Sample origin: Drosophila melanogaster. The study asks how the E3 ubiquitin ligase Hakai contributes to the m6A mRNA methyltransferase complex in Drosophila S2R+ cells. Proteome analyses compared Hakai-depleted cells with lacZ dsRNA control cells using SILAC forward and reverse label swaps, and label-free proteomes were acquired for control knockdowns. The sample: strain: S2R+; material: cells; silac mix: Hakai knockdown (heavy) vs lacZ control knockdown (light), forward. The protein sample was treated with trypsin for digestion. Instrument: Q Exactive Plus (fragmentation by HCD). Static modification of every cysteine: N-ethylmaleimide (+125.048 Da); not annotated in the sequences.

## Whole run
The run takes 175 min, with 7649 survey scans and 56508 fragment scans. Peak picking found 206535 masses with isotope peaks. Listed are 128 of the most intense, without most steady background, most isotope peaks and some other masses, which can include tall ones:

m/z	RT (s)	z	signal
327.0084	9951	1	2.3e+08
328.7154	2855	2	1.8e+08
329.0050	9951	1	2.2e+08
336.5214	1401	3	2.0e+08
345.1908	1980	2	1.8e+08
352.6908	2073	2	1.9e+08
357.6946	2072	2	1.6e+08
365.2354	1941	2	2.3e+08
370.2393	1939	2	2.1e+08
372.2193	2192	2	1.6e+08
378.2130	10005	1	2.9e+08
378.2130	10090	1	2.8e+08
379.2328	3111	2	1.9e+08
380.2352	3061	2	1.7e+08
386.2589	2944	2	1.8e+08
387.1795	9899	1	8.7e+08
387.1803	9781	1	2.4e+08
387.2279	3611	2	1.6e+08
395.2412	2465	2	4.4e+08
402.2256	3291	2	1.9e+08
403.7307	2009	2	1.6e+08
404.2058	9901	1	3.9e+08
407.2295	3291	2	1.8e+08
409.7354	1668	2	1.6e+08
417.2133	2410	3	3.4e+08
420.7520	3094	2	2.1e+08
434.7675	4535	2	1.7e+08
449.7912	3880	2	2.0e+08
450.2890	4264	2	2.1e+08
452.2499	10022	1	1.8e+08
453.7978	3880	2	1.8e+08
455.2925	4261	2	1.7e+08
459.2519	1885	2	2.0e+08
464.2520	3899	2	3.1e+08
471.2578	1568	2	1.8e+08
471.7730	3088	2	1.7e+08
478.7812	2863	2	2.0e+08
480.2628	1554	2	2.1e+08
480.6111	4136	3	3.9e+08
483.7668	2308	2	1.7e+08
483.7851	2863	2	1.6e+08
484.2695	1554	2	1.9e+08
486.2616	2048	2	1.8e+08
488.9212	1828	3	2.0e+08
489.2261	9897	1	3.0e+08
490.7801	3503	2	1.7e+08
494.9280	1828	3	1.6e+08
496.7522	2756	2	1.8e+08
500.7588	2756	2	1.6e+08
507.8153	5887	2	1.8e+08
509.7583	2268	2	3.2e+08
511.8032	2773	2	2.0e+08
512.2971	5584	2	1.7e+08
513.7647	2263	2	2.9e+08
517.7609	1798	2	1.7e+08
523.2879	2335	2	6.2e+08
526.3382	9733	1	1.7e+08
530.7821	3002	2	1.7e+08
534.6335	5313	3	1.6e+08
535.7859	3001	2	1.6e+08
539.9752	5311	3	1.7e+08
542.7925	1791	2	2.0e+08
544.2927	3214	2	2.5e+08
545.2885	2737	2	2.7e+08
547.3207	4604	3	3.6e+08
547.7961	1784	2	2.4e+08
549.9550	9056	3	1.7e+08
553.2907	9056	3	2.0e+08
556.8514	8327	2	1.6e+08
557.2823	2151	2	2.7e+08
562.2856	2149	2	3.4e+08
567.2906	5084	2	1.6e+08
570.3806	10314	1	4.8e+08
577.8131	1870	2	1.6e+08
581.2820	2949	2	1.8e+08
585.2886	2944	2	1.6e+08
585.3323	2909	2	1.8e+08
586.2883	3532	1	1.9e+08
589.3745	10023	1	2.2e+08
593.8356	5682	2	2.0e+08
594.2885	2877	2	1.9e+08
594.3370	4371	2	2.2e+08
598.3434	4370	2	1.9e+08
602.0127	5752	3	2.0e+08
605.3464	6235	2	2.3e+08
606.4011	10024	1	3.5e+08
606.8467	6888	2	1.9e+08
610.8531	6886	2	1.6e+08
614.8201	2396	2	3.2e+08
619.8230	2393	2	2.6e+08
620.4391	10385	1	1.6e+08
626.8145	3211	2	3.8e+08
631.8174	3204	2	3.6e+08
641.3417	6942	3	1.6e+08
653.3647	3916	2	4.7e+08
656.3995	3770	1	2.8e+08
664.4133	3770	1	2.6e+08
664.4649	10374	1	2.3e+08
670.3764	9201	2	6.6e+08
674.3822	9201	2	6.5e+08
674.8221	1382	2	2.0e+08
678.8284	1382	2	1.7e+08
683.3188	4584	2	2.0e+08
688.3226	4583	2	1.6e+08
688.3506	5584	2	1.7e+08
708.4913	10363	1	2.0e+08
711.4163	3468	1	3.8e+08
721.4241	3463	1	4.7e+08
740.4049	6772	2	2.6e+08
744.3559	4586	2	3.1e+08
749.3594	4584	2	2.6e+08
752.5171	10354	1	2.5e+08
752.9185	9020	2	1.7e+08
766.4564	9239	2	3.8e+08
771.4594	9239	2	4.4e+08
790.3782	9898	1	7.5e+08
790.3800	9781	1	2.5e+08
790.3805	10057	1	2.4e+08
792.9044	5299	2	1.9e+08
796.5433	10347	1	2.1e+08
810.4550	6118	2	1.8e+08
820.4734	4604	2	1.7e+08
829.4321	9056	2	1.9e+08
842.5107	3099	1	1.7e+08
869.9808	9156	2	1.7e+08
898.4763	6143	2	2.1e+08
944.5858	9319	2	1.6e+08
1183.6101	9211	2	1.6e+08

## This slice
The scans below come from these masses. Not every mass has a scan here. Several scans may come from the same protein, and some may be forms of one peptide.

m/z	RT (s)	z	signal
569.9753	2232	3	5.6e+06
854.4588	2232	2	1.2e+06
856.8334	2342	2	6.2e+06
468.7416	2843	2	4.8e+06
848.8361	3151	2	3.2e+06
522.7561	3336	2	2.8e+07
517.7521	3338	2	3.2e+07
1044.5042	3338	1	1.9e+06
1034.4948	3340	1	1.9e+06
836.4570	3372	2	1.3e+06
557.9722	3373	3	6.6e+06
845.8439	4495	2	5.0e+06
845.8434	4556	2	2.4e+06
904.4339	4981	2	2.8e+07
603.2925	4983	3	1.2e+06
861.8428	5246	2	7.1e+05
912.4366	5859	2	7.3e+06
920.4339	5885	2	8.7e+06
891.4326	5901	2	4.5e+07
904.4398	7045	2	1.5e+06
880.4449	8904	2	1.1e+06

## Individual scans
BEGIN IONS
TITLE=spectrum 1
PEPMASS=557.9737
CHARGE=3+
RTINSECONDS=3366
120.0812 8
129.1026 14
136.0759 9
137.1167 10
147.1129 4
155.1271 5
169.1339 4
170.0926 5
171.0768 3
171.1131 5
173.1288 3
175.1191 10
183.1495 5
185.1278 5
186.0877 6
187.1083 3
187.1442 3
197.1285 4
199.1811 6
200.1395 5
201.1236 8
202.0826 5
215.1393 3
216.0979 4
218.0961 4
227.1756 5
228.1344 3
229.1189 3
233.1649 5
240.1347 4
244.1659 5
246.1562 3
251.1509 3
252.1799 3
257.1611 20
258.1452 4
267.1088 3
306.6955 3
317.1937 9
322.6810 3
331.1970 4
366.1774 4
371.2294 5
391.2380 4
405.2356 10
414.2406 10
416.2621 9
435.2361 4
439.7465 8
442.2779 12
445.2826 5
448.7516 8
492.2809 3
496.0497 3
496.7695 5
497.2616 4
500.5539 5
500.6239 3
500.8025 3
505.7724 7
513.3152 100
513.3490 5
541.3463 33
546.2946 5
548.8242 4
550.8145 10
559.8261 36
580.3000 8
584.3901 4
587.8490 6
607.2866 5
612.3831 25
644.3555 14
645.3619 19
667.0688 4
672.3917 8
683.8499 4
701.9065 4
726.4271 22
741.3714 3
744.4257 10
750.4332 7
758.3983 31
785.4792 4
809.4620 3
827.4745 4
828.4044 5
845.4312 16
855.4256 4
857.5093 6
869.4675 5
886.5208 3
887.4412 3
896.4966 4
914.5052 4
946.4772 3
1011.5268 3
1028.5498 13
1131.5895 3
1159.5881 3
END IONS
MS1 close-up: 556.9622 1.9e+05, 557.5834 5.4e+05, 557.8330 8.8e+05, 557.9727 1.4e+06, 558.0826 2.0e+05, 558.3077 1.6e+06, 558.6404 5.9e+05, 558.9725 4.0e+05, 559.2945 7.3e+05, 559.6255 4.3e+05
Interpreted peaks:
y(1) 175.1191
y(2) 246.1562
y(3) 317.1937
y(4) 416.2621
y(5) 513.3152
y(5)(2+) 257.1611
y(6) 644.3555
y(6)(2+) 322.6810
y(7) 758.3983
y(8) 845.4312
y(9) 946.4772
b(4) 442.2779
b(5) 541.3463
b(6) 612.3831
b(6)(2+) 306.6955
b(7) 726.4271
b(8) 827.4745
b(8)(2+) 414.2406
b(9) 914.5052
b(10) 1028.5498
b(11) 1159.5881
b(11)(2+) 580.3000
y(7)-NH3 741.3714
y(8)-NH3 828.4044
b(8)-H2O 809.4620
b(8)-H2O(2+) 405.2356
b(9)-H2O 896.4966
b(9)-H2O(2+) 448.7516
b(10)-NH3 1011.5268
b(10)-H2O(2+) 505.7724
a(5) 513.3490
a(6) 584.3901
a(11) 1131.5895
PV-CO internal 169.1339
VA internal 171.1131
AL internal 185.1278
AN internal 186.0877
PV internal 197.1285
SN internal 202.0826
NT internal 216.0979
Sequences that fit:
1. RTALVANTSNMPVAAR (0.99)
Source protein: V-type proton ATPase catalytic subunit A isoform 2 (Vha68-2, Q27331) (or a close relative)

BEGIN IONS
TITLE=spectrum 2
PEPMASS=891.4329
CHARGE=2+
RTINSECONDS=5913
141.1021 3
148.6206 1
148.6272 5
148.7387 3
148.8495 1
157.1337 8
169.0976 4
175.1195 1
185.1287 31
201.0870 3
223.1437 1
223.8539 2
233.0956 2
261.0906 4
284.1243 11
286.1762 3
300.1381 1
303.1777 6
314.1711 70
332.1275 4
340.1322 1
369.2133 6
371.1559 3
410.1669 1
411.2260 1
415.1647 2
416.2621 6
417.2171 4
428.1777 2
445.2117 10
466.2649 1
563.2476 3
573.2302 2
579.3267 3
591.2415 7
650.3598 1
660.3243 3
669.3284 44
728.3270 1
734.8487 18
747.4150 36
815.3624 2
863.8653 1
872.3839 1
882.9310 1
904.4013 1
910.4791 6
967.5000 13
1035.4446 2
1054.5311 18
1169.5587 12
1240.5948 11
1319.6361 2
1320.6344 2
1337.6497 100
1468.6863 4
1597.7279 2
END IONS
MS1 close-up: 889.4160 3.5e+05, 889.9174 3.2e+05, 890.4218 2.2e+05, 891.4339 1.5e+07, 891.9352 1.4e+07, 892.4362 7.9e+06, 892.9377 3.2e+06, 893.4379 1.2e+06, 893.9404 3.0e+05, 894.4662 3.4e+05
Interpreted peaks:
y(1) 175.1195
y(3) 303.1777
y(4) 416.2621
y(5) 579.3267
y(6) 650.3598
y(7) 747.4150
y(8) 910.4791
y(9) 967.5000
y(10) 1054.5311
y(11) 1169.5587
y(12) 1240.5948
y(13) 1337.6497
y(13)(2+) 669.3284
y(14) 1468.6863
y(14)(2+) 734.8487
y(15) 1597.7279
b(2) 185.1287
b(3) 314.1711
b(4) 445.2117
b(7) 728.3270
b(8) 815.3624
b(9) 872.3839
b(10) 1035.4446
y(13)-H2O 1319.6361
y(13)-NH3 1320.6344
y(13)-H2O(2+) 660.3243
a(2) 157.1337
a(3) 286.1762
a(4) 417.2171
PA-CO internal 141.1021
PA internal 169.0976
AE internal 201.0870
EM-CO internal 233.0956
EM internal 261.0906
PAD internal 284.1243
MPA internal 300.1381
AEM internal 332.1275
PADS internal 371.1559
MPAD internal 415.1647
PADSG internal 428.1777
PADSGY internal 591.2415
Sequences that fit:
1. LAEMPADSGYPAYLGAR (0.99)
Source protein: V-type proton ATPase catalytic subunit A isoform 2 (Vha68-2, Q27331) (or a close relative)

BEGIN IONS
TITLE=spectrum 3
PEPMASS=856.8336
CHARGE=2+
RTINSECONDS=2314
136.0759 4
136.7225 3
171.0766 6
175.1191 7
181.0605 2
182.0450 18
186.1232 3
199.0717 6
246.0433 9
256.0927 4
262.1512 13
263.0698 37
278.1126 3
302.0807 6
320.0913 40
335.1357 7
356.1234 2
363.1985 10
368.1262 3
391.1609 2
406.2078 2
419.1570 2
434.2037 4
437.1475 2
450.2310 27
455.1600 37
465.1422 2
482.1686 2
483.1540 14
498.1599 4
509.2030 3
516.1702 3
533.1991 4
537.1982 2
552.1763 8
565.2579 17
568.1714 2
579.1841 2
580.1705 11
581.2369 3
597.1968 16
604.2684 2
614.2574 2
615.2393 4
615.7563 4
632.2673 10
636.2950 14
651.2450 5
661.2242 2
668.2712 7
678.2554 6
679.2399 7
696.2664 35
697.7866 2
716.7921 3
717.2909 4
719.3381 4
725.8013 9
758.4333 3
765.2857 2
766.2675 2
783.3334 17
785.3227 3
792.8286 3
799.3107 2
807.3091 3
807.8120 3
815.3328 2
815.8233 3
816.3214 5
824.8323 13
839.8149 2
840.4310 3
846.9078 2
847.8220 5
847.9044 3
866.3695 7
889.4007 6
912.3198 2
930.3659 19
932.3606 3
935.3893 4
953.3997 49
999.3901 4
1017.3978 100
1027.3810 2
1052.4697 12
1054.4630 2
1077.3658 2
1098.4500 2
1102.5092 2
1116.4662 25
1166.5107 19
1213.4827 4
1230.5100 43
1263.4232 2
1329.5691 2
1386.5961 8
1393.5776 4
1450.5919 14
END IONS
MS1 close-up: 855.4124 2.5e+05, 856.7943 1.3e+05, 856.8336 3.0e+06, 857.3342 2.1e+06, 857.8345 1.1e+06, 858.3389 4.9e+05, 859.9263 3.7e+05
Interpreted peaks:
y(1) 175.1191
y(2) 262.1512
y(3) 363.1985
y(4) 450.2310
y(5) 565.2579
y(6) 636.2950
y(8) 930.3659
y(9) 1017.3978
y(9)(2+) 509.2030
y(10) 1116.4662
y(11) 1230.5100
y(11)(2+) 615.7563
y(12) 1393.5776
y(13) 1450.5919
y(13)(2+) 725.8013
y(14)(2+) 799.3107
b(2) 263.0698
b(3) 320.0913
b(4) 483.1540
b(5) 597.1968
b(6) 696.2664
b(9) 1077.3658
b(11) 1263.4232
y(9)-H2O 999.3901
y(10)-H2O 1098.4500
y(11)-NH3 1213.4827
y(13)-H2O(2+) 716.7921
y(13)-NH3(2+) 717.2909
b(2)-CH4SO 199.0717
b(3)-CH4SO 256.0927
b(3)-H2O 302.0807
b(4)-CH4SO 419.1570
b(4)-H2O 465.1422
b(5)-CH4SO 533.1991
b(5)-H2O 579.1841
b(5)-NH3 580.1705
b(6)-CH4SO 632.2673
b(6)-H2O 678.2554
b(6)-NH3 679.2399
b(7)-H2O 765.2857
b(7)-NH3 766.2675
a(4) 455.1600
a(6) 668.2712
parent-CH4SO(2+) 824.8323
parent-H2O(2+) 847.8220
YN internal 278.1126
GYN internal 335.1357
M(ox)GY internal 368.1262
GYNV internal 434.2037
M(ox)GYN internal 482.1686
immonium Y 136.0759
Sequences that fit:
1. DM(ox)GYNVSM(diox)MADSTSR (0.45)
2. DM(ox)GYNVSMM(diox)ADSTSR (0.45)
These differ only in where the modification sits.
Source protein: V-type proton ATPase catalytic subunit A isoform 2 (Vha68-2, Q27331)

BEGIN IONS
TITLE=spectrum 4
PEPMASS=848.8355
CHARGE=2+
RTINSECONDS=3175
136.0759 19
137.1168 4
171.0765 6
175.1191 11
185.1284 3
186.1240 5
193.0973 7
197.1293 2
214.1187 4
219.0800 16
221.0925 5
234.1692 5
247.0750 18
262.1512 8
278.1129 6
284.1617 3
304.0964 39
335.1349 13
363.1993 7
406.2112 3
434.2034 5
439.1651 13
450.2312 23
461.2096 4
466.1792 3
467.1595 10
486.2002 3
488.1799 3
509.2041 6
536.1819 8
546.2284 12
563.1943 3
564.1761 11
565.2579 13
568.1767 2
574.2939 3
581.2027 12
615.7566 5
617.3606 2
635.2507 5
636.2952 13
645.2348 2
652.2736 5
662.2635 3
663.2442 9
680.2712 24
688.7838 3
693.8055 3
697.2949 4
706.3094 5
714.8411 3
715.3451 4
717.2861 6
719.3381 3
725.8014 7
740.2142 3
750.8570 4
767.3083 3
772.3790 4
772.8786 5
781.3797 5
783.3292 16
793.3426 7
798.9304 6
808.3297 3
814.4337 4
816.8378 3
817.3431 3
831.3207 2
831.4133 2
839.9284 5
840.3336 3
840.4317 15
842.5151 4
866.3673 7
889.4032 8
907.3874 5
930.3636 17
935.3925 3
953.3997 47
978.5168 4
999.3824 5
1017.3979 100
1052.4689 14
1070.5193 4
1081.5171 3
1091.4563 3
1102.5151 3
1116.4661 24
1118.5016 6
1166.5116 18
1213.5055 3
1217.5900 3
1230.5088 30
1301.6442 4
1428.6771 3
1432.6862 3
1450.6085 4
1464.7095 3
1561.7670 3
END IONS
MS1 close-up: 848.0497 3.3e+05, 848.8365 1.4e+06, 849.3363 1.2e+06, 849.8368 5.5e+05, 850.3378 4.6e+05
Interpreted peaks:
y(1) 175.1191
y(2) 262.1512
y(3) 363.1993
y(4) 450.2312
y(5) 565.2579
y(6) 636.2952
y(7) 783.3292
y(8) 930.3636
y(9) 1017.3979
y(9)(2+) 509.2041
y(10) 1116.4661
y(11) 1230.5088
y(11)(2+) 615.7566
y(12)(2+) 697.2949
y(13)(2+) 725.8014
b(2) 247.0750
b(3) 304.0964
b(4) 467.1595
b(5) 581.2027
b(6) 680.2712
b(7) 767.3083
y(8)-CH4SO 866.3673
y(9)-CH4SO 953.3997
y(9)-H2O 999.3824
y(10)-CH4SO 1052.4689
y(11)-CH4SO 1166.5116
y(12)-NH3(2+) 688.7838
y(13)-CH4SO(2+) 693.8055
y(13)-NH3(2+) 717.2861
b(5)-H2O 563.1943
b(5)-NH3 564.1761
b(6)-H2O 662.2635
b(6)-NH3 663.2442
a(2) 219.0800
a(4) 439.1651
a(6) 652.2736
parent-CH4SO(2+) 816.8378
NV-CO internal 186.1240
GY-CO internal 193.0973
NV internal 214.1187
GY internal 221.0925
YN internal 278.1129
GYN internal 335.1349
GYNV internal 434.2034
MGYN internal 466.1792
immonium Y 136.0759
parent-CH4SO(2+)+i 817.3431
Sequences that fit:
1. DMGYNVSM(ox)M(ox)ADSTSR (0.99)
Source protein: V-type proton ATPase catalytic subunit A isoform 2 (Vha68-2, Q27331)

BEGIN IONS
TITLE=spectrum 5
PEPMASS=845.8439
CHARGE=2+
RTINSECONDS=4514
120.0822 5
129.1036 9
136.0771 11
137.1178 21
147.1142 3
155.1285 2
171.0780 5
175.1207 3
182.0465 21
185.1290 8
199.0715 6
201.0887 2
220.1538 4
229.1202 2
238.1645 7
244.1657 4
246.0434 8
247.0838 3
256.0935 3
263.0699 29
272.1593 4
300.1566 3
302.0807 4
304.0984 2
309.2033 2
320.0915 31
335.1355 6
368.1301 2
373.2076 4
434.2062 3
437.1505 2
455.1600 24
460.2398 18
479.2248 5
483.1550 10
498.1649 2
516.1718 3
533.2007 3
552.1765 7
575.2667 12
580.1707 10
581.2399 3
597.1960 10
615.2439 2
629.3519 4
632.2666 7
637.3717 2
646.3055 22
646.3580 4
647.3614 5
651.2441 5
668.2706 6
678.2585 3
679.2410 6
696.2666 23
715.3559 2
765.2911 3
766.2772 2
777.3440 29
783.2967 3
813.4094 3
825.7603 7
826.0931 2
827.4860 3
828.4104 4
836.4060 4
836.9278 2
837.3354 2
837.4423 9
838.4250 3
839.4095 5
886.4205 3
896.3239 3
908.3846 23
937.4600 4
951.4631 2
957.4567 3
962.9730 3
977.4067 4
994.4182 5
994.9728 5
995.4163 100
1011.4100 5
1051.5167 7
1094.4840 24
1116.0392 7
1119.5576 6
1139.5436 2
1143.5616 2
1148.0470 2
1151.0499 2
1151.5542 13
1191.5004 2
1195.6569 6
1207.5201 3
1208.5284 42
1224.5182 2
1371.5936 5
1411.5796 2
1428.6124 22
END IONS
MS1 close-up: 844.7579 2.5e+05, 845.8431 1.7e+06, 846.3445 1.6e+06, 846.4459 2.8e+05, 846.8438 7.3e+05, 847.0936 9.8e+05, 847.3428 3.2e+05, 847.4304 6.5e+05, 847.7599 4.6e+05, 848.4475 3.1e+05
Interpreted peaks:
y(1) 185.1290
y(2) 272.1593
y(3) 373.2076
y(4) 460.2398
y(5) 575.2667
y(6) 646.3055
y(7) 777.3440
y(8) 908.3846
y(9) 995.4163
y(10) 1094.4840
y(11) 1208.5284
y(12) 1371.5936
y(13) 1428.6124
b(2) 263.0699
b(3) 320.0915
b(4) 483.1550
b(5) 597.1960
b(6) 696.2666
b(7) 783.2967
y(9)-H2O 977.4067
y(11)-NH3 1191.5004
y(13)-NH3 1411.5796
b(2)-CH4SO 199.0715
b(3)-CH4SO 256.0935
b(3)-H2O 302.0807
b(5)-CH4SO 533.2007
b(5)-NH3 580.1707
b(6)-CH4SO 632.2666
b(6)-H2O 678.2585
b(6)-NH3 679.2410
b(7)-H2O 765.2911
b(7)-NH3 766.2772
b(8)-H2O 896.3239
a(4) 455.1600
a(6) 668.2706
parent-NH3(2+) 837.3354
GYN internal 335.1355
M(ox)GY internal 368.1301
GYNV internal 434.2062
immonium Y 136.0771
Sequences that fit:
1. DM(ox)GYNVSMMADSTSR(+10) (0.99)
Source protein: V-type proton ATPase catalytic subunit A isoform 2 (Vha68-2, Q27331)

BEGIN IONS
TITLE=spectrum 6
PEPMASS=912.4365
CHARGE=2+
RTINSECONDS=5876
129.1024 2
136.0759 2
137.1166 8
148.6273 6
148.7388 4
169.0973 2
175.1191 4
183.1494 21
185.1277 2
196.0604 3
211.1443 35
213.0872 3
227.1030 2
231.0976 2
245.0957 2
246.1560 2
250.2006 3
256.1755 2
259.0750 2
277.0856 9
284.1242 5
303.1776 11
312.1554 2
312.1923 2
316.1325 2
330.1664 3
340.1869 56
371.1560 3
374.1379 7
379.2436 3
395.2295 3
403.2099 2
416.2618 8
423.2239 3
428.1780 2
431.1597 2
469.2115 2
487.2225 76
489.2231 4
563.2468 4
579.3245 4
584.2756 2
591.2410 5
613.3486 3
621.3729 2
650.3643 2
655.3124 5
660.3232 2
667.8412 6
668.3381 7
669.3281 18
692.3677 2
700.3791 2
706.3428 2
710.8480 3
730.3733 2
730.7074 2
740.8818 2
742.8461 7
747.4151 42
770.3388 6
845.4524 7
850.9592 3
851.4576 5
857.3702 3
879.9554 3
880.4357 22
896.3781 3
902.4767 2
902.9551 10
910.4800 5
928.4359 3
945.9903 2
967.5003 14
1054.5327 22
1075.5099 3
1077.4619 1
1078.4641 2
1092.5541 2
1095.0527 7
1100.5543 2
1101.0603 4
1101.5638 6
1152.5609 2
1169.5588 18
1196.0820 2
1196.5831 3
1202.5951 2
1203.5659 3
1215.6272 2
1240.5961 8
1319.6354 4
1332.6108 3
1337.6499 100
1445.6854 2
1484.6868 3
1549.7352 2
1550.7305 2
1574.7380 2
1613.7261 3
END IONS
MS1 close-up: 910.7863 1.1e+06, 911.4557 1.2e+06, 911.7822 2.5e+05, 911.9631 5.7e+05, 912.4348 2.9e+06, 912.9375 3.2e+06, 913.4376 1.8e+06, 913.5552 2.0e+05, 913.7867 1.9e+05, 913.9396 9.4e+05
Compared with scan 2, this peptide measures about 42.01 Da heavier. The peaks in common include that scan's y(7), y(8), y(9), y(10), y(11), y(12), y(13) and y(13)(2+). Shifted by that mass: that scan's b(4) to 487.2225, b(7) to 770.3388, b(8) to 857.3702, b(10) to 1077.4619.
Interpreted peaks:
y(1) 175.1191
y(2) 246.1560
y(3) 303.1776
y(4) 416.2618
y(5) 579.3245
y(6) 650.3643
y(7) 747.4151
y(8) 910.4800
y(9) 967.5003
y(10) 1054.5327
y(11) 1169.5588
y(12) 1240.5961
y(13) 1337.6499
y(13)(2+) 669.3281
y(14) 1484.6868
y(14)(2+) 742.8461
y(15) 1613.7261
b(2) 211.1443
b(3) 340.1869
b(4) 487.2225
b(5) 584.2756
b(6) 655.3124
b(7) 770.3388
b(8) 857.3702
b(10) 1077.4619
y(13)-H2O 1319.6354
y(13)-H2O(2+) 660.3232
y(14)-CH4SO(2+) 710.8480
y(15)-CH4SO 1549.7352
b(4)-CH4SO 423.2239
b(4)-H2O 469.2115
b(7)-CH4SO 706.3428
b(9)-H2O 896.3781
a(2) 183.1494
a(3) 312.1923
parent-CH4SO(2+) 880.4357
PA internal 169.0973
M(ox)P internal 245.0957
EM(ox)-H2O internal 259.0750
EM(ox) internal 277.0856
PAD internal 284.1242
M(ox)PA internal 316.1325
PADS internal 371.1560
EM(ox)P internal 374.1379
PADSG internal 428.1780
M(ox)PAD internal 431.1597
PADSGY internal 591.2410
immonium Y 136.0759
b(10)+i 1078.4641
y(15)-CH4SO+i 1550.7305
Sequences that fit:
1. (+26)-LAEM(ox)PADSGYPAYLGAR (0.90)
Source protein: V-type proton ATPase catalytic subunit A isoform 2 (Vha68-2, Q27331) (or a close relative)

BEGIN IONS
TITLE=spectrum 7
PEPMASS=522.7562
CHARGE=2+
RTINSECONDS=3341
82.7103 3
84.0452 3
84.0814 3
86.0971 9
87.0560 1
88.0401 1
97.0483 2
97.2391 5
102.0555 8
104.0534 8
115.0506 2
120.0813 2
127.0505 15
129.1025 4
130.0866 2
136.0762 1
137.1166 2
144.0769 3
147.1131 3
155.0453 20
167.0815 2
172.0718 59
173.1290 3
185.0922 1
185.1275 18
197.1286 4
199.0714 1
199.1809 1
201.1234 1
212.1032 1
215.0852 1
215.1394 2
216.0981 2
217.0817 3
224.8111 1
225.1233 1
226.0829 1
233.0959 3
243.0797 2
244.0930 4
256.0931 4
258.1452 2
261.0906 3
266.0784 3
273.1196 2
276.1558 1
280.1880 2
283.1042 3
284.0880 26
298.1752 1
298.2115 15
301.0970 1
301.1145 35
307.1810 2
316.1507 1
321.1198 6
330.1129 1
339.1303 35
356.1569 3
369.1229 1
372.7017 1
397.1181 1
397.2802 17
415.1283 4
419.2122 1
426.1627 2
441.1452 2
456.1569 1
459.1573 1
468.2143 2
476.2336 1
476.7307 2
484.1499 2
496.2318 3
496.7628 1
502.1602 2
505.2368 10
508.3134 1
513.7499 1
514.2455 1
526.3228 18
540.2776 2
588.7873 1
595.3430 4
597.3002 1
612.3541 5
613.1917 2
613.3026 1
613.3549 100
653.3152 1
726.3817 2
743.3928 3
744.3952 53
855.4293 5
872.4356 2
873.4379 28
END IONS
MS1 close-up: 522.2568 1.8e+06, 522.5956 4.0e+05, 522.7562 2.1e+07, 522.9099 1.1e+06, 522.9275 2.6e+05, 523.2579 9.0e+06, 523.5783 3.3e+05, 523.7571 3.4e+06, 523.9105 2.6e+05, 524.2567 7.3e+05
Interpreted peaks:
y(1) 185.1275
y(2) 298.2115
y(3) 397.2802
y(4) 526.3228
y(5) 613.3549
y(5)(2+) 307.1810
y(6) 744.3952
y(6)(2+) 372.7017
y(7) 873.4379
b(2) 172.0718
b(3) 301.1145
y(4)-H2O 508.3134
y(5)-H2O 595.3430
y(5)-H2O(2+) 298.1752
y(6)-H2O 726.3817
y(7)-H2O 855.4293
b(2)-NH3 155.0453
b(3)-H2O 283.1042
b(3)-NH3 284.0880
b(4)-NH3 415.1283
b(5)-NH3 502.1602
a(2) 144.0769
a(3) 273.1196
parent-H2O(2+) 513.7499
parent-NH3(2+) 514.2455
SE-H2O internal 199.0714
NE-CO internal 216.0981
SE internal 217.0817
NE-H2O internal 226.0829
EM-CO internal 233.0959
EM-H2O internal 243.0797
NE internal 244.0930
EM internal 261.0906
SEV internal 316.1507
immonium E-H2O 84.0452
immonium L/I 86.0971
immonium N 87.0560
immonium E 102.0555
immonium M 104.0534
Sequences that fit:
1. GNEMSEVLR(+10) (0.99)
Source protein: V-type proton ATPase catalytic subunit A isoform 2 (Vha68-2, Q27331) (or a close relative)

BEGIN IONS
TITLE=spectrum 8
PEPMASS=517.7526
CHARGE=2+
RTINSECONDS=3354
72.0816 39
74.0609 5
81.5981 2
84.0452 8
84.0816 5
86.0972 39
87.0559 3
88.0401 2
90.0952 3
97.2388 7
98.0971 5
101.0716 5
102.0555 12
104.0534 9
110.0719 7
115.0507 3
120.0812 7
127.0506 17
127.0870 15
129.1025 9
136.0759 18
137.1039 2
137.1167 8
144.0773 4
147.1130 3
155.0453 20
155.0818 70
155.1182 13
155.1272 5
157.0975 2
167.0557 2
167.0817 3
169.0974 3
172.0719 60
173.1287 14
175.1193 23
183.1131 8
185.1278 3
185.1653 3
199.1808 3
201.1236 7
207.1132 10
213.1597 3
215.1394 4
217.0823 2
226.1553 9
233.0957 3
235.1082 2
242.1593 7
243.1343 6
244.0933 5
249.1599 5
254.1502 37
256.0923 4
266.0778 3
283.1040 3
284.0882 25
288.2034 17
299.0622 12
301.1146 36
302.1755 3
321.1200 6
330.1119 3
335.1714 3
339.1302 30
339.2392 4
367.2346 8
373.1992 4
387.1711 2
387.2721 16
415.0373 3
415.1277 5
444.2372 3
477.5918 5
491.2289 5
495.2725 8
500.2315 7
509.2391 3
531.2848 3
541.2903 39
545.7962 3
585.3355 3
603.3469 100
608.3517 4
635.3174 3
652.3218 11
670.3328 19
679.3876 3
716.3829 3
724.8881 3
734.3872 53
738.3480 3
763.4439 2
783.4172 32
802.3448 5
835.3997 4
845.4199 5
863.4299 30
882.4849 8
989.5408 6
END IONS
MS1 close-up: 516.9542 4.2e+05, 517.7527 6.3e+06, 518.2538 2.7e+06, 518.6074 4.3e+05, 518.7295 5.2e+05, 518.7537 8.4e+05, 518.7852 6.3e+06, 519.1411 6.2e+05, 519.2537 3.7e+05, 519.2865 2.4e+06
Compared with scan 7, this peptide measures about 10.01 Da lighter. Recurring here: that scan's b(2) and b(3). Moved by the same mass, divided by the ion's charge: scan 7's y(1) to 175.1193, y(2) to 288.2034, y(3) to 387.2721, y(5) to 603.3469, y(5)(2+) to 302.1755.
Interpreted peaks:
y(1) 175.1193
y(2) 288.2034
y(3) 387.2721
y(5) 603.3469
y(5)(2+) 302.1755
y(6) 734.3872
y(7) 863.4299
b(2) 172.0719
b(3) 301.1146
y(5)-H2O 585.3355
y(6)-H2O 716.3829
y(7)-H2O 845.4199
b(2)-NH3 155.0453
b(3)-H2O 283.1040
b(3)-NH3 284.0882
b(4)-NH3 415.1277
a(2) 144.0773
parent-NH3(2+) 509.2391
VL-CO internal 185.1653
VL internal 213.1597
SE internal 217.0823
NE internal 244.0933
immonium V 72.0816
immonium E-H2O 84.0452
immonium L/I 86.0972
immonium N 87.0559
immonium E 102.0555
immonium M 104.0534
Sequences that fit:
1. GNEMSEVLR (0.99)
Source protein: V-type proton ATPase catalytic subunit A isoform 2 (Vha68-2, Q27331) (or a close relative)

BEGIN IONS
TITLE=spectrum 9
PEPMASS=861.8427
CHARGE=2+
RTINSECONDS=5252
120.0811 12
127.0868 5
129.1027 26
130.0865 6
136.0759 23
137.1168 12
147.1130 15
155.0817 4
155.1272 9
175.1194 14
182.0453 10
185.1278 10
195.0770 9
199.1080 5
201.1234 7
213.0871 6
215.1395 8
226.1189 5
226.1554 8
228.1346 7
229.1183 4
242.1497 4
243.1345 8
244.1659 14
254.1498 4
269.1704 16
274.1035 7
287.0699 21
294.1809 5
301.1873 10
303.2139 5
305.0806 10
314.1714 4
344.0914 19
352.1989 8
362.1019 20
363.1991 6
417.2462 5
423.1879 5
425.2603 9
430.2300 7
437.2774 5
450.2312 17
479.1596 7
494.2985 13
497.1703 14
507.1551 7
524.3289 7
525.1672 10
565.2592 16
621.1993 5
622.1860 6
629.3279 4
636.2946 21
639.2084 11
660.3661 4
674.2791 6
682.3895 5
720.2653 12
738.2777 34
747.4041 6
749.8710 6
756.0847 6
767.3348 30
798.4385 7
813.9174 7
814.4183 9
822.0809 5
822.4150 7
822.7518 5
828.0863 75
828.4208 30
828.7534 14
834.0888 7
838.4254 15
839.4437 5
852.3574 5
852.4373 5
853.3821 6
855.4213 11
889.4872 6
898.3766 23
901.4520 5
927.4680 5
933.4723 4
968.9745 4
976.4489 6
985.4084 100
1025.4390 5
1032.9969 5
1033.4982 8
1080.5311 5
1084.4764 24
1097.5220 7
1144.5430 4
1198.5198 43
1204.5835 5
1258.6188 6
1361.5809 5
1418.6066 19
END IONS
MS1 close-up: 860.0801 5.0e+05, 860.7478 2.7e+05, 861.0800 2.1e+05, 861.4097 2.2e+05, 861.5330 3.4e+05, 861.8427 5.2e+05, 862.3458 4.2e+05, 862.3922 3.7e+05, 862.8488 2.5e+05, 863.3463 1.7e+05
Interpreted peaks:
y(1) 175.1194
y(3) 363.1991
y(4) 450.2312
y(5) 565.2592
y(6) 636.2946
y(7) 767.3348
y(8) 898.3766
y(9) 985.4084
y(10) 1084.4764
y(11) 1198.5198
y(12) 1361.5809
y(13) 1418.6066
b(2) 305.0806
b(3) 362.1019
b(4) 525.1672
b(5) 639.2084
b(6) 738.2777
b(2)-H2O 287.0699
b(3)-H2O 344.0914
b(4)-H2O 507.1551
b(5)-H2O 621.1993
b(5)-NH3 622.1860
b(6)-CH4SO 674.2791
b(6)-H2O 720.2653
a(4) 497.1703
ADS internal 274.1035
immonium Y 136.0759
Sequences that fit:
1. (ac)-DM(ox)GYNVSMMADSTSR (0.50)
2. none of these (0.50)
Source protein: V-type proton ATPase catalytic subunit A isoform 2 (Vha68-2, Q27331), if the peptide is right

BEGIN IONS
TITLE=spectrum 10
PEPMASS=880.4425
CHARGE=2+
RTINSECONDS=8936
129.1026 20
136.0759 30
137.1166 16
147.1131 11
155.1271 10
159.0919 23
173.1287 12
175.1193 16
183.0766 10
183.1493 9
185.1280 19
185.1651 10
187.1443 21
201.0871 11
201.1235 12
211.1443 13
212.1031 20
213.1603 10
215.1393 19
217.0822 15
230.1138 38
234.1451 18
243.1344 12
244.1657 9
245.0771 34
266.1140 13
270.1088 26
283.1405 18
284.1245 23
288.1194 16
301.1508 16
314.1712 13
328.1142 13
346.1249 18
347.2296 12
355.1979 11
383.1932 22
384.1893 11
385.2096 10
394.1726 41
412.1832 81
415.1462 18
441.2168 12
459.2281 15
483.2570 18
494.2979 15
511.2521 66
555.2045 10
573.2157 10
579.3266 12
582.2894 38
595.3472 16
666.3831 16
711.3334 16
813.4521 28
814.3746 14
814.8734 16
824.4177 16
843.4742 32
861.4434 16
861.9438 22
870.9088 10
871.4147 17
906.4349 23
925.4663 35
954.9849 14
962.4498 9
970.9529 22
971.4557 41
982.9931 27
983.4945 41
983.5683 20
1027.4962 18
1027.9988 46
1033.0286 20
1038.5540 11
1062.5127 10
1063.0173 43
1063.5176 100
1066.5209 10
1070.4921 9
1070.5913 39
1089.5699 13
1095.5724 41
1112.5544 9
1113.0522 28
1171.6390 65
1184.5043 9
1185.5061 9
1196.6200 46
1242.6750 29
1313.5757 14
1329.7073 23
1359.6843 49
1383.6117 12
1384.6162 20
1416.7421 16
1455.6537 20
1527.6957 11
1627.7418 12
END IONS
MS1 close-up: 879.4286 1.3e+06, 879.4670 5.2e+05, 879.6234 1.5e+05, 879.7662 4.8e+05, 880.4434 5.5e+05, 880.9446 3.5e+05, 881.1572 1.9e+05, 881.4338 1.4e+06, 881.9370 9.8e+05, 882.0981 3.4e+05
Interpreted peaks:
y(1) 185.1280
y(5) 711.3334
y(6) 824.4177
y(7) 925.4663
y(8) 1038.5540
y(9) 1095.5724
y(10) 1196.6200
y(11) 1359.6843
b(2) 201.0871
b(3) 288.1194
b(2)-H2O 183.0766
b(3)-H2O 270.1088
b(4)-H2O 383.1932
immonium Y 136.0759
Sequences that fit:
1. EASIYTGITLSEYFR(+10) (0.98)
Source protein: V-type proton ATPase catalytic subunit A isoform 2 (Vha68-2, Q27331) (or a close relative)

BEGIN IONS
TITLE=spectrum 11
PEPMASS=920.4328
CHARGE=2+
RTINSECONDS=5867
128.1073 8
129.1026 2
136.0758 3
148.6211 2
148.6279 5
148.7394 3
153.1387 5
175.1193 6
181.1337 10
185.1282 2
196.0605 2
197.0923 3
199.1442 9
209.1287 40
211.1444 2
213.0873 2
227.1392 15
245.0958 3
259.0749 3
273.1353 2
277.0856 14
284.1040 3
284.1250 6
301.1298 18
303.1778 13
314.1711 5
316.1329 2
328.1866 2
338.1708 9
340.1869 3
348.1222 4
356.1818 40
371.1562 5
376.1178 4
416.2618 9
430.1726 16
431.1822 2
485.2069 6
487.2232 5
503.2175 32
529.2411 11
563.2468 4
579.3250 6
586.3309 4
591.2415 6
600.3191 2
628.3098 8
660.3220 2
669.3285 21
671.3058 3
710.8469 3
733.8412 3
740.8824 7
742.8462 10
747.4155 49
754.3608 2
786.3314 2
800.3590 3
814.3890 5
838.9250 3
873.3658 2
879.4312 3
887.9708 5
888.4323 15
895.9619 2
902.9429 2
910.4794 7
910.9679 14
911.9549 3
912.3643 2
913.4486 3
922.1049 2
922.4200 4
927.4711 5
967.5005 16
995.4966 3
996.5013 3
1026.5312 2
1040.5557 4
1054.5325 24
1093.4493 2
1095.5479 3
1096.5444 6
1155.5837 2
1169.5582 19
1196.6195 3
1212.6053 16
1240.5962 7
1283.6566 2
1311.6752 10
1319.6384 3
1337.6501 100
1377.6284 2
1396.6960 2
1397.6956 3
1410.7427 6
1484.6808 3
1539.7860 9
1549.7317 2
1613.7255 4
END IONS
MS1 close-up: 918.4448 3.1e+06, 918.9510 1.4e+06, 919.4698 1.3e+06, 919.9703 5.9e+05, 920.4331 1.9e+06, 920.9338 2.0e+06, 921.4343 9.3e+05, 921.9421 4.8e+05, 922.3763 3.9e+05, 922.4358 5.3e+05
Against scan 6, this peptide measures about 15.99 Da heavier. Shared peaks include that scan's y(10), y(11), y(12), y(13), y(13)(2+), y(14), y(14)(2+) and y(15). Shifted by that mass: scan 6's b(2) to 227.1392, b(3) to 356.1818, b(4) to 503.2175, b(6) to 671.3058, b(7) to 786.3314.
Interpreted peaks:
y(1) 175.1193
y(3) 303.1778
y(4) 416.2618
y(5) 579.3250
y(7) 747.4155
y(8) 910.4794
y(9) 967.5005
y(10) 1054.5325
y(11) 1169.5582
y(12) 1240.5962
y(13) 1337.6501
y(13)(2+) 669.3285
y(14) 1484.6808
y(14)(2+) 742.8462
y(15) 1613.7255
b(2) 227.1392
b(3) 356.1818
b(4) 503.2175
b(6) 671.3058
b(7) 786.3314
b(8) 873.3658
b(10) 1093.4493
y(13)-H2O 1319.6384
y(13)-H2O(2+) 660.3220
y(14)-CH4SO(2+) 710.8469
y(14)-H2O(2+) 733.8412
y(15)-CH4SO 1549.7317
b(2)-H2O 209.1287
b(3)-H2O 338.1708
b(4)-H2O 485.2069
a(1) 128.1073
a(2) 199.1442
a(3) 328.1866
parent-CH4SO(2+) 888.4323
M(ox)P internal 245.0958
EM(ox)-H2O internal 259.0749
EM(ox) internal 277.0856
PAD internal 284.1250
M(ox)PA internal 316.1329
AEM(ox) internal 348.1222
PADS internal 371.1562
PADSGY internal 591.2415
immonium Y 136.0758
Sequences that fit:
1. (ac)-LAEM(ox)PADSGYPAYLGAR (0.75)
2. none of these (0.25)
Source protein: V-type proton ATPase catalytic subunit A isoform 2 (Vha68-2, Q27331) (or a close relative), if the peptide is right

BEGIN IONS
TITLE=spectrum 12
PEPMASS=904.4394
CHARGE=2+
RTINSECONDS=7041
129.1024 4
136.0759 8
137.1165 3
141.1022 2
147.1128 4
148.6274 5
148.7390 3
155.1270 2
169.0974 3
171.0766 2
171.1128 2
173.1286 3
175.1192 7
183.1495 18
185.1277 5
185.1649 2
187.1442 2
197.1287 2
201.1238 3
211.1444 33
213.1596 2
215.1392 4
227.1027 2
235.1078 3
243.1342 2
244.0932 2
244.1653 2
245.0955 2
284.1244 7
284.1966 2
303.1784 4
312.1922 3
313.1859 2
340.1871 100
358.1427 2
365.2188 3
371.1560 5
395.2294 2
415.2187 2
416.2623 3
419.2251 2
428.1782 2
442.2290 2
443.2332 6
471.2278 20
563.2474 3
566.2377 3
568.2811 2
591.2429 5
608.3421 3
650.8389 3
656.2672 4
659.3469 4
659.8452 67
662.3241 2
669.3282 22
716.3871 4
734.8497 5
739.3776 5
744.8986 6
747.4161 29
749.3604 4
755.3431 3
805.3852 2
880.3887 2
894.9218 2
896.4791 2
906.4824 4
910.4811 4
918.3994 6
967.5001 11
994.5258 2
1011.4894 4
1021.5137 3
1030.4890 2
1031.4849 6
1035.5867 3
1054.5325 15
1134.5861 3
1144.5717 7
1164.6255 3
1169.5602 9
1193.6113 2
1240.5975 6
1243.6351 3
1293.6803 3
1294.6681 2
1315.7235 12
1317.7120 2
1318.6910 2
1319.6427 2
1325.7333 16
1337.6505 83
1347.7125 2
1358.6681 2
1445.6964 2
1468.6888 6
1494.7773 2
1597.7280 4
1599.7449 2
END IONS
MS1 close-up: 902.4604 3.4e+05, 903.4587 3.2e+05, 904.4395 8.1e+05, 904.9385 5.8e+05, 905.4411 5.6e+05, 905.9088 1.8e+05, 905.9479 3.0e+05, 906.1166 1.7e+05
Compared with scan 6, the neutral mass is about 15.99 Da lighter. The peaks in common include that scan's y(7), y(8), y(9), y(10), y(11), y(12), y(13) and y(13)(2+). Shifted by that mass, divided by the ion's charge: scan 6's b(4) to 471.2278, b(5) to 568.2811, y(14) to 1468.6888, y(14)(2+) to 734.8497, y(15) to 1597.7280.
Interpreted peaks:
y(1) 175.1192
y(3) 303.1784
y(4) 416.2623
y(7) 747.4161
y(8) 910.4811
y(9) 967.5001
y(10) 1054.5325
y(11) 1169.5602
y(12) 1240.5975
y(13) 1337.6505
y(13)(2+) 669.3282
y(14) 1468.6888
y(14)(2+) 734.8497
y(15) 1597.7280
b(2) 211.1444
b(3) 340.1871
b(4) 471.2278
b(5) 568.2811
y(13)-H2O 1319.6427
b(9)-H2O 880.3887
a(2) 183.1495
a(3) 312.1922
a(4) 443.2332
PA-CO internal 141.1022
PA internal 169.0974
LG internal 171.1128
AY internal 235.1078
PAD internal 284.1244
EMP internal 358.1427
PADS internal 371.1560
PADSG internal 428.1782
PADSGY internal 591.2429
immonium Y 136.0759
Sequences that fit:
1. (+26)-LAEMPADSGYPAYLGAR (0.85)
2. none of these (0.15)
Source protein: V-type proton ATPase catalytic subunit A isoform 2 (Vha68-2, Q27331) (or a close relative)

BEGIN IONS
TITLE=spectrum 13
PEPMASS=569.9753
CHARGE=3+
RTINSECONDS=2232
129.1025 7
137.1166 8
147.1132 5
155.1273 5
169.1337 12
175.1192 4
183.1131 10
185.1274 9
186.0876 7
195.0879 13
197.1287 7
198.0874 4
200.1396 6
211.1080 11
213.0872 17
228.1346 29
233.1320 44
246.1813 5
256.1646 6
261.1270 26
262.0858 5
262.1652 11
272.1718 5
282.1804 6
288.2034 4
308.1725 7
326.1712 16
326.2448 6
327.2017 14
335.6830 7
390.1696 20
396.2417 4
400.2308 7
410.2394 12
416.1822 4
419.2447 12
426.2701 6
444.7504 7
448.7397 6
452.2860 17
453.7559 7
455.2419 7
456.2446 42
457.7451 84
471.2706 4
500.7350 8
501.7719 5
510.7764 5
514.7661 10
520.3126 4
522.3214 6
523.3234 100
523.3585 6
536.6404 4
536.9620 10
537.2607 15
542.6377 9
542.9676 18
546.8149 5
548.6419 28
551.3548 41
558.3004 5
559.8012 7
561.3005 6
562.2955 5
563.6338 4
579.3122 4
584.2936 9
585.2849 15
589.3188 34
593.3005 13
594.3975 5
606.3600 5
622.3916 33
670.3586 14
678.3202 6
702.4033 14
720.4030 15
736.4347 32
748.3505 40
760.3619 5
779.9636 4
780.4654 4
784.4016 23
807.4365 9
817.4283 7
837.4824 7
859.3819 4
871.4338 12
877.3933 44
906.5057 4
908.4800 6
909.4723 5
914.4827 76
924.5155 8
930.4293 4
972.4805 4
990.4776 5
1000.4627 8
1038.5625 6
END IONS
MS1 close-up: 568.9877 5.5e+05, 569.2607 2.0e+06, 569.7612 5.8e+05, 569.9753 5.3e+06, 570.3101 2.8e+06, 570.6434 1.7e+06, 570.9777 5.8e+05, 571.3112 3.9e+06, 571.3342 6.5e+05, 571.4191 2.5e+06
Interpreted peaks:
y(1) 185.1274
y(2) 256.1646
y(3) 327.2017
y(4) 426.2701
y(5) 523.3234
y(5)(2+) 262.1652
y(6) 670.3586
y(6)(2+) 335.6830
y(7) 784.4016
y(8) 871.4338
y(9) 972.4805
b(4) 452.2860
b(5) 551.3548
b(6) 622.3916
b(7) 736.4347
b(8) 837.4824
b(8)(2+) 419.2447
b(9) 924.5155
b(10) 1038.5625
b(11)(2+) 593.3005
y(6)-CH4SO 606.3600
y(7)-CH4SO 720.4030
y(8)-CH4SO 807.4365
y(9)-CH4SO 908.4800
b(8)-H2O(2+) 410.2394
b(9)-H2O 906.5057
b(9)-H2O(2+) 453.7559
b(10)-H2O(2+) 510.7764
b(11)-H2O(2+) 584.2936
a(5) 523.3585
a(6) 594.3975
parent-CH4SO(3+) 548.6419
Sequences that fit:
1. R(+10)TALVANTSNM(ox)PVAAR(+10) (0.99)
Source protein: V-type proton ATPase catalytic subunit A isoform 2 (Vha68-2, Q27331) (or a close relative)

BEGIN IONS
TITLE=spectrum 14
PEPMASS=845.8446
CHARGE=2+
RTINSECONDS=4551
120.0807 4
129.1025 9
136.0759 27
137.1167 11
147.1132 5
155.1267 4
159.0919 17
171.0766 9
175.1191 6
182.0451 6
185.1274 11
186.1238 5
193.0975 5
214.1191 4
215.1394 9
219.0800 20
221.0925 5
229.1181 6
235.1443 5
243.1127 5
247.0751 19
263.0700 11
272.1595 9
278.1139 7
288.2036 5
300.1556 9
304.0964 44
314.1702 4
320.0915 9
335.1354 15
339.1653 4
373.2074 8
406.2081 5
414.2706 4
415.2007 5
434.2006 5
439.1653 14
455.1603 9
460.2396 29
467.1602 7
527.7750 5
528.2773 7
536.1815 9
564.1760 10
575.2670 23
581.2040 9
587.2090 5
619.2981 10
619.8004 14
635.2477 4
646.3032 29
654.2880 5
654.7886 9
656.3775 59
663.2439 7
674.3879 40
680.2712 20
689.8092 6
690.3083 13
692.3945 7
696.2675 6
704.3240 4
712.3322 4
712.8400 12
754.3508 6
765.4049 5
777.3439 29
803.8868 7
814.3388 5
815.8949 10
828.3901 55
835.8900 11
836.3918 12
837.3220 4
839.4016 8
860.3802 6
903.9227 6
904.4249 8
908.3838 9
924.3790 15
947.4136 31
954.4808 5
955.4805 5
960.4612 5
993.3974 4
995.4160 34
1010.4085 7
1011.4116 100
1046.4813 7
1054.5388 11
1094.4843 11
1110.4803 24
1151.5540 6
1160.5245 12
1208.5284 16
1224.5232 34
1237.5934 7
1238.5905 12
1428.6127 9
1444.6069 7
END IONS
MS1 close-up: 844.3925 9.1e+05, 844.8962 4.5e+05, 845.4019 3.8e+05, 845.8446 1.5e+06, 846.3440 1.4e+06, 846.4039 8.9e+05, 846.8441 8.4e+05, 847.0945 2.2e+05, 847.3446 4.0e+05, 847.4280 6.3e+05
Same precursor as scan 5. A modification may sit on another residue here, which would move the fragments between the two sites. Recurring here: that scan's y(1), y(2), y(3), y(4), y(5), y(6) and y(7).
Interpreted peaks:
y(1) 185.1274
y(2) 272.1595
y(3) 373.2074
y(4) 460.2396
y(5) 575.2670
y(6) 646.3032
y(7) 777.3439
y(8) 924.3790
y(9) 1011.4116
y(10) 1110.4803
y(11) 1224.5232
y(13) 1444.6069
b(2) 247.0751
b(3) 304.0964
b(4) 467.1602
b(5) 581.2040
b(6) 680.2712
y(8)-CH4SO 860.3802
y(9)-CH4SO 947.4136
y(9)-H2O 993.3974
y(10)-CH4SO 1046.4813
y(11)-CH4SO 1160.5245
b(5)-NH3 564.1760
b(6)-NH3 663.2439
a(2) 219.0800
a(4) 439.1653
parent-NH3(2+) 837.3220
GYN internal 335.1354
GYNV internal 434.2006
immonium Y 136.0759
Sequences that fit:
1. DMGYNVSM(ox)MADSTSR(+10) (0.98)
Source protein: V-type proton ATPase catalytic subunit A isoform 2 (Vha68-2, Q27331)

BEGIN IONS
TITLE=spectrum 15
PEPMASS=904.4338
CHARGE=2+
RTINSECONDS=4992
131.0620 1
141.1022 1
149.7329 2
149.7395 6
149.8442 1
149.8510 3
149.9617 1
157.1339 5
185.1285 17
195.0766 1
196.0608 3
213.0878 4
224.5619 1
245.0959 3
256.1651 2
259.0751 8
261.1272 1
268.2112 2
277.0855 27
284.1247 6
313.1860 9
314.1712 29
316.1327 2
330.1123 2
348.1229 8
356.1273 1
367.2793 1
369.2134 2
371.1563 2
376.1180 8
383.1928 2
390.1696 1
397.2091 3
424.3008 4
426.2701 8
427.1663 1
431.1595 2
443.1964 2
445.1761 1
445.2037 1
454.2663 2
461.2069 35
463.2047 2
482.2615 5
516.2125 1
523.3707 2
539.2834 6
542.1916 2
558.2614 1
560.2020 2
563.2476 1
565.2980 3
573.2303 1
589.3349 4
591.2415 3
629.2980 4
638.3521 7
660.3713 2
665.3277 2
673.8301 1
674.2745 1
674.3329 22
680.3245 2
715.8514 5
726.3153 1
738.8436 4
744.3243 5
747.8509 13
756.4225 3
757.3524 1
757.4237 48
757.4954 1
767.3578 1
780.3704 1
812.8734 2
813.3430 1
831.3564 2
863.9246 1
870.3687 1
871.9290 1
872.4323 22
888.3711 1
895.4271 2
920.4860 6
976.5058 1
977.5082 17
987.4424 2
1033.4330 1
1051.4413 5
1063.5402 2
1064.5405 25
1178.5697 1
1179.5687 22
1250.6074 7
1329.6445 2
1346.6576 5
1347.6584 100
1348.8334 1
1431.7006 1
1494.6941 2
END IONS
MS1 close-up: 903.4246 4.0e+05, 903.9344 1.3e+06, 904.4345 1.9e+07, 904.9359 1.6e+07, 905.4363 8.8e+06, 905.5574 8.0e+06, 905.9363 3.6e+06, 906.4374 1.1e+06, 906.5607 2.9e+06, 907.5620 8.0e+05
Compared with scan 2, the neutral mass is about 26.00 Da heavier. The peaks in common include scan 2's b(2) and b(3). Moved by the same mass, divided by the ion's charge: scan 2's y(14) to 1494.6941, y(14)(2+) to 747.8509.
Interpreted peaks:
y(2) 256.1651
y(3) 313.1860
y(4) 426.2701
y(5) 589.3349
y(6) 660.3713
y(7) 757.4237
y(8) 920.4860
y(9) 977.5082
y(10) 1064.5405
y(11) 1179.5687
y(12) 1250.6074
y(13) 1347.6584
y(13)(2+) 674.3329
y(14) 1494.6941
y(14)(2+) 747.8509
b(2) 185.1285
b(3) 314.1712
b(4) 461.2069
b(5) 558.2614
b(6) 629.2980
b(7) 744.3243
b(8) 831.3564
b(9) 888.3711
b(10) 1051.4413
y(13)-H2O 1329.6445
y(13)-H2O(2+) 665.3277
y(14)-CH4SO(2+) 715.8514
y(14)-H2O(2+) 738.8436
b(4)-CH4SO 397.2091
b(4)-H2O 443.1964
b(6)-CH4SO 565.2980
b(7)-CH4SO 680.3245
b(7)-H2O 726.3153
b(8)-CH4SO 767.3578
b(8)-H2O 813.3430
b(9)-H2O 870.3687
b(10)-CH4SO 987.4424
b(10)-H2O 1033.4330
a(2) 157.1339
parent-CH4SO(2+) 872.4323
parent-H2O(2+) 895.4271
M(ox)P internal 245.0959
EM(ox)-H2O internal 259.0751
EM(ox) internal 277.0855
PAD internal 284.1247
M(ox)PA internal 316.1327
AEM(ox)-H2O internal 330.1123
AEM(ox) internal 348.1229
PADS internal 371.1563
M(ox)PAD internal 431.1595
AEM(ox)P internal 445.1761
PADSGY internal 591.2415
Sequences that fit:
1. LAEM(ox)PADSGYPAYLGAR(+10) (0.99)
Source protein: V-type proton ATPase catalytic subunit A isoform 2 (Vha68-2, Q27331) (or a close relative)

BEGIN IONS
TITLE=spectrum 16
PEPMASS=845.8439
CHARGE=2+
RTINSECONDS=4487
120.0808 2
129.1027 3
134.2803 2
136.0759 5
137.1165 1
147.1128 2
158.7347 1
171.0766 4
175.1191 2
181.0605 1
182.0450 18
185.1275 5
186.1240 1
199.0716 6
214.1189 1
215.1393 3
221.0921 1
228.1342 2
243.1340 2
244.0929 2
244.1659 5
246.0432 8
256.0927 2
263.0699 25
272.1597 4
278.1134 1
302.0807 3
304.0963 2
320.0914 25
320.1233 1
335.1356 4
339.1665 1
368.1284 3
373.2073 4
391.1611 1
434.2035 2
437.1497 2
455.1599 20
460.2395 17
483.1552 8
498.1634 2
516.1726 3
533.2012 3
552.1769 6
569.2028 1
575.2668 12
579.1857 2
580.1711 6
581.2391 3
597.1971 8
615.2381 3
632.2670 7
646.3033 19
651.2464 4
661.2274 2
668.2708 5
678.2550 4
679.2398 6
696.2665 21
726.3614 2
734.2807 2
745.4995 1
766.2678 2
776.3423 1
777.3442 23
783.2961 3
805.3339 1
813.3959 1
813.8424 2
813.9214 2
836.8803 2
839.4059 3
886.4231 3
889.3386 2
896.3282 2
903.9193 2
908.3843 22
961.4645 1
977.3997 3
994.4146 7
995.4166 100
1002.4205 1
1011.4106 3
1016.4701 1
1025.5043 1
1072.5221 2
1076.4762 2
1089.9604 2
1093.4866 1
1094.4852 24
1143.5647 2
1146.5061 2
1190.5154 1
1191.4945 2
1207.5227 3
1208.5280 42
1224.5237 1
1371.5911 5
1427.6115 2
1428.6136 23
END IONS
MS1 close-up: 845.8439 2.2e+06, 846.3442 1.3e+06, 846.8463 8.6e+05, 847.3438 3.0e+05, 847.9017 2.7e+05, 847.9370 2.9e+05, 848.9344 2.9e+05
The same precursor as scan 5 and at about the same time. Recurring here: that scan's y(6), y(7), y(8), y(9), y(10), y(11), y(12) and y(13).
Interpreted peaks:
y(1) 185.1275
y(2) 272.1597
y(3) 373.2073
y(4) 460.2395
y(5) 575.2668
y(6) 646.3033
y(7) 777.3442
y(8) 908.3843
y(9) 995.4166
y(10) 1094.4852
y(11) 1208.5280
y(12) 1371.5911
y(13) 1428.6136
b(2) 263.0699
b(3) 320.0914
b(4) 483.1552
b(5) 597.1971
b(6) 696.2665
b(7) 783.2961
y(9)-H2O 977.3997
y(10)-H2O 1076.4762
y(11)-H2O 1190.5154
y(11)-NH3 1191.4945
b(2)-CH4SO 199.0716
b(3)-CH4SO 256.0927
b(3)-H2O 302.0807
b(5)-CH4SO 533.2012
b(5)-H2O 579.1857
b(5)-NH3 580.1711
b(6)-CH4SO 632.2670
b(6)-H2O 678.2550
b(6)-NH3 679.2398
b(7)-NH3 766.2678
b(8)-H2O 896.3282
a(4) 455.1599
a(5) 569.2028
a(6) 668.2708
parent-CH4SO(2+) 813.8424
NV-CO internal 186.1240
NV internal 214.1189
GY internal 221.0921
YN internal 278.1134
GYN internal 335.1356
M(ox)GY internal 368.1284
GYNV internal 434.2035
immonium Y 136.0759
Sequences that fit:
1. DM(ox)GYNVSMMADSTSR(+10) (0.99)
Source protein: V-type proton ATPase catalytic subunit A isoform 2 (Vha68-2, Q27331)

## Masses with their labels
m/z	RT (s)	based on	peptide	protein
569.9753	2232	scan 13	R(+10)TALVANTSNM(ox)PVAAR(+10)	Vha68-2 (or a close relative)
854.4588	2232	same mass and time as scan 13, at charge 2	R(+10)TALVANTSNM(ox)PVAAR(+10)	Vha68-2 (or a close relative)
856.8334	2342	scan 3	DM(ox)GYNVSM(diox)MADSTSR (site uncertain)	Vha68-2
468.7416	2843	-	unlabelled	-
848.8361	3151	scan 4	DMGYNVSM(ox)M(ox)ADSTSR	Vha68-2
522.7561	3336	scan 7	GNEMSEVLR(+10)	Vha68-2 (or a close relative)
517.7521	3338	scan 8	GNEMSEVLR	Vha68-2 (or a close relative)
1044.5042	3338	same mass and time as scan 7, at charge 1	GNEMSEVLR(+10)	Vha68-2 (or a close relative)
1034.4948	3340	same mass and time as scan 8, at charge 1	GNEMSEVLR	Vha68-2 (or a close relative)
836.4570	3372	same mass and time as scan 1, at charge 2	RTALVANTSNMPVAAR	Vha68-2 (or a close relative)
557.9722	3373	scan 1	RTALVANTSNMPVAAR	Vha68-2 (or a close relative)
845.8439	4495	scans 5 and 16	DM(ox)GYNVSMMADSTSR(+10)	Vha68-2
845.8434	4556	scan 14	DMGYNVSM(ox)MADSTSR(+10)	Vha68-2
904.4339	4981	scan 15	LAEM(ox)PADSGYPAYLGAR(+10)	Vha68-2 (or a close relative)
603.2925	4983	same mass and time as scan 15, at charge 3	LAEM(ox)PADSGYPAYLGAR(+10)	Vha68-2 (or a close relative)
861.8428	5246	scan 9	(ac)-DM(ox)GYNVSMMADSTSR (only a guess)	Vha68-2, if the peptide is right
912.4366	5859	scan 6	(+26)-LAEM(ox)PADSGYPAYLGAR	Vha68-2 (or a close relative)
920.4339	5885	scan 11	(ac)-LAEM(ox)PADSGYPAYLGAR (uncertain)	Vha68-2 (or a close relative), if the peptide is right
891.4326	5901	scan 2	LAEMPADSGYPAYLGAR	Vha68-2 (or a close relative)
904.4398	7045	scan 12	(+26)-LAEMPADSGYPAYLGAR	Vha68-2 (or a close relative)
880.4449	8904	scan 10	EASIYTGITLSEYFR(+10)	Vha68-2 (or a close relative)

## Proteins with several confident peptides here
- Scans 1, 2, 3, 4, 5, 6, 7, 8, 10, 12, 13, 14, 15 and 16: 5 peptides of V-type proton ATPase catalytic subunit A isoform 2 (Vha68-2, Q27331). These scans cover residues 278-286, 305-350 and 362-378 of its 614 residues. 4 of the peptides could also come from a close relative. Scans 9 and 11 may belong here too.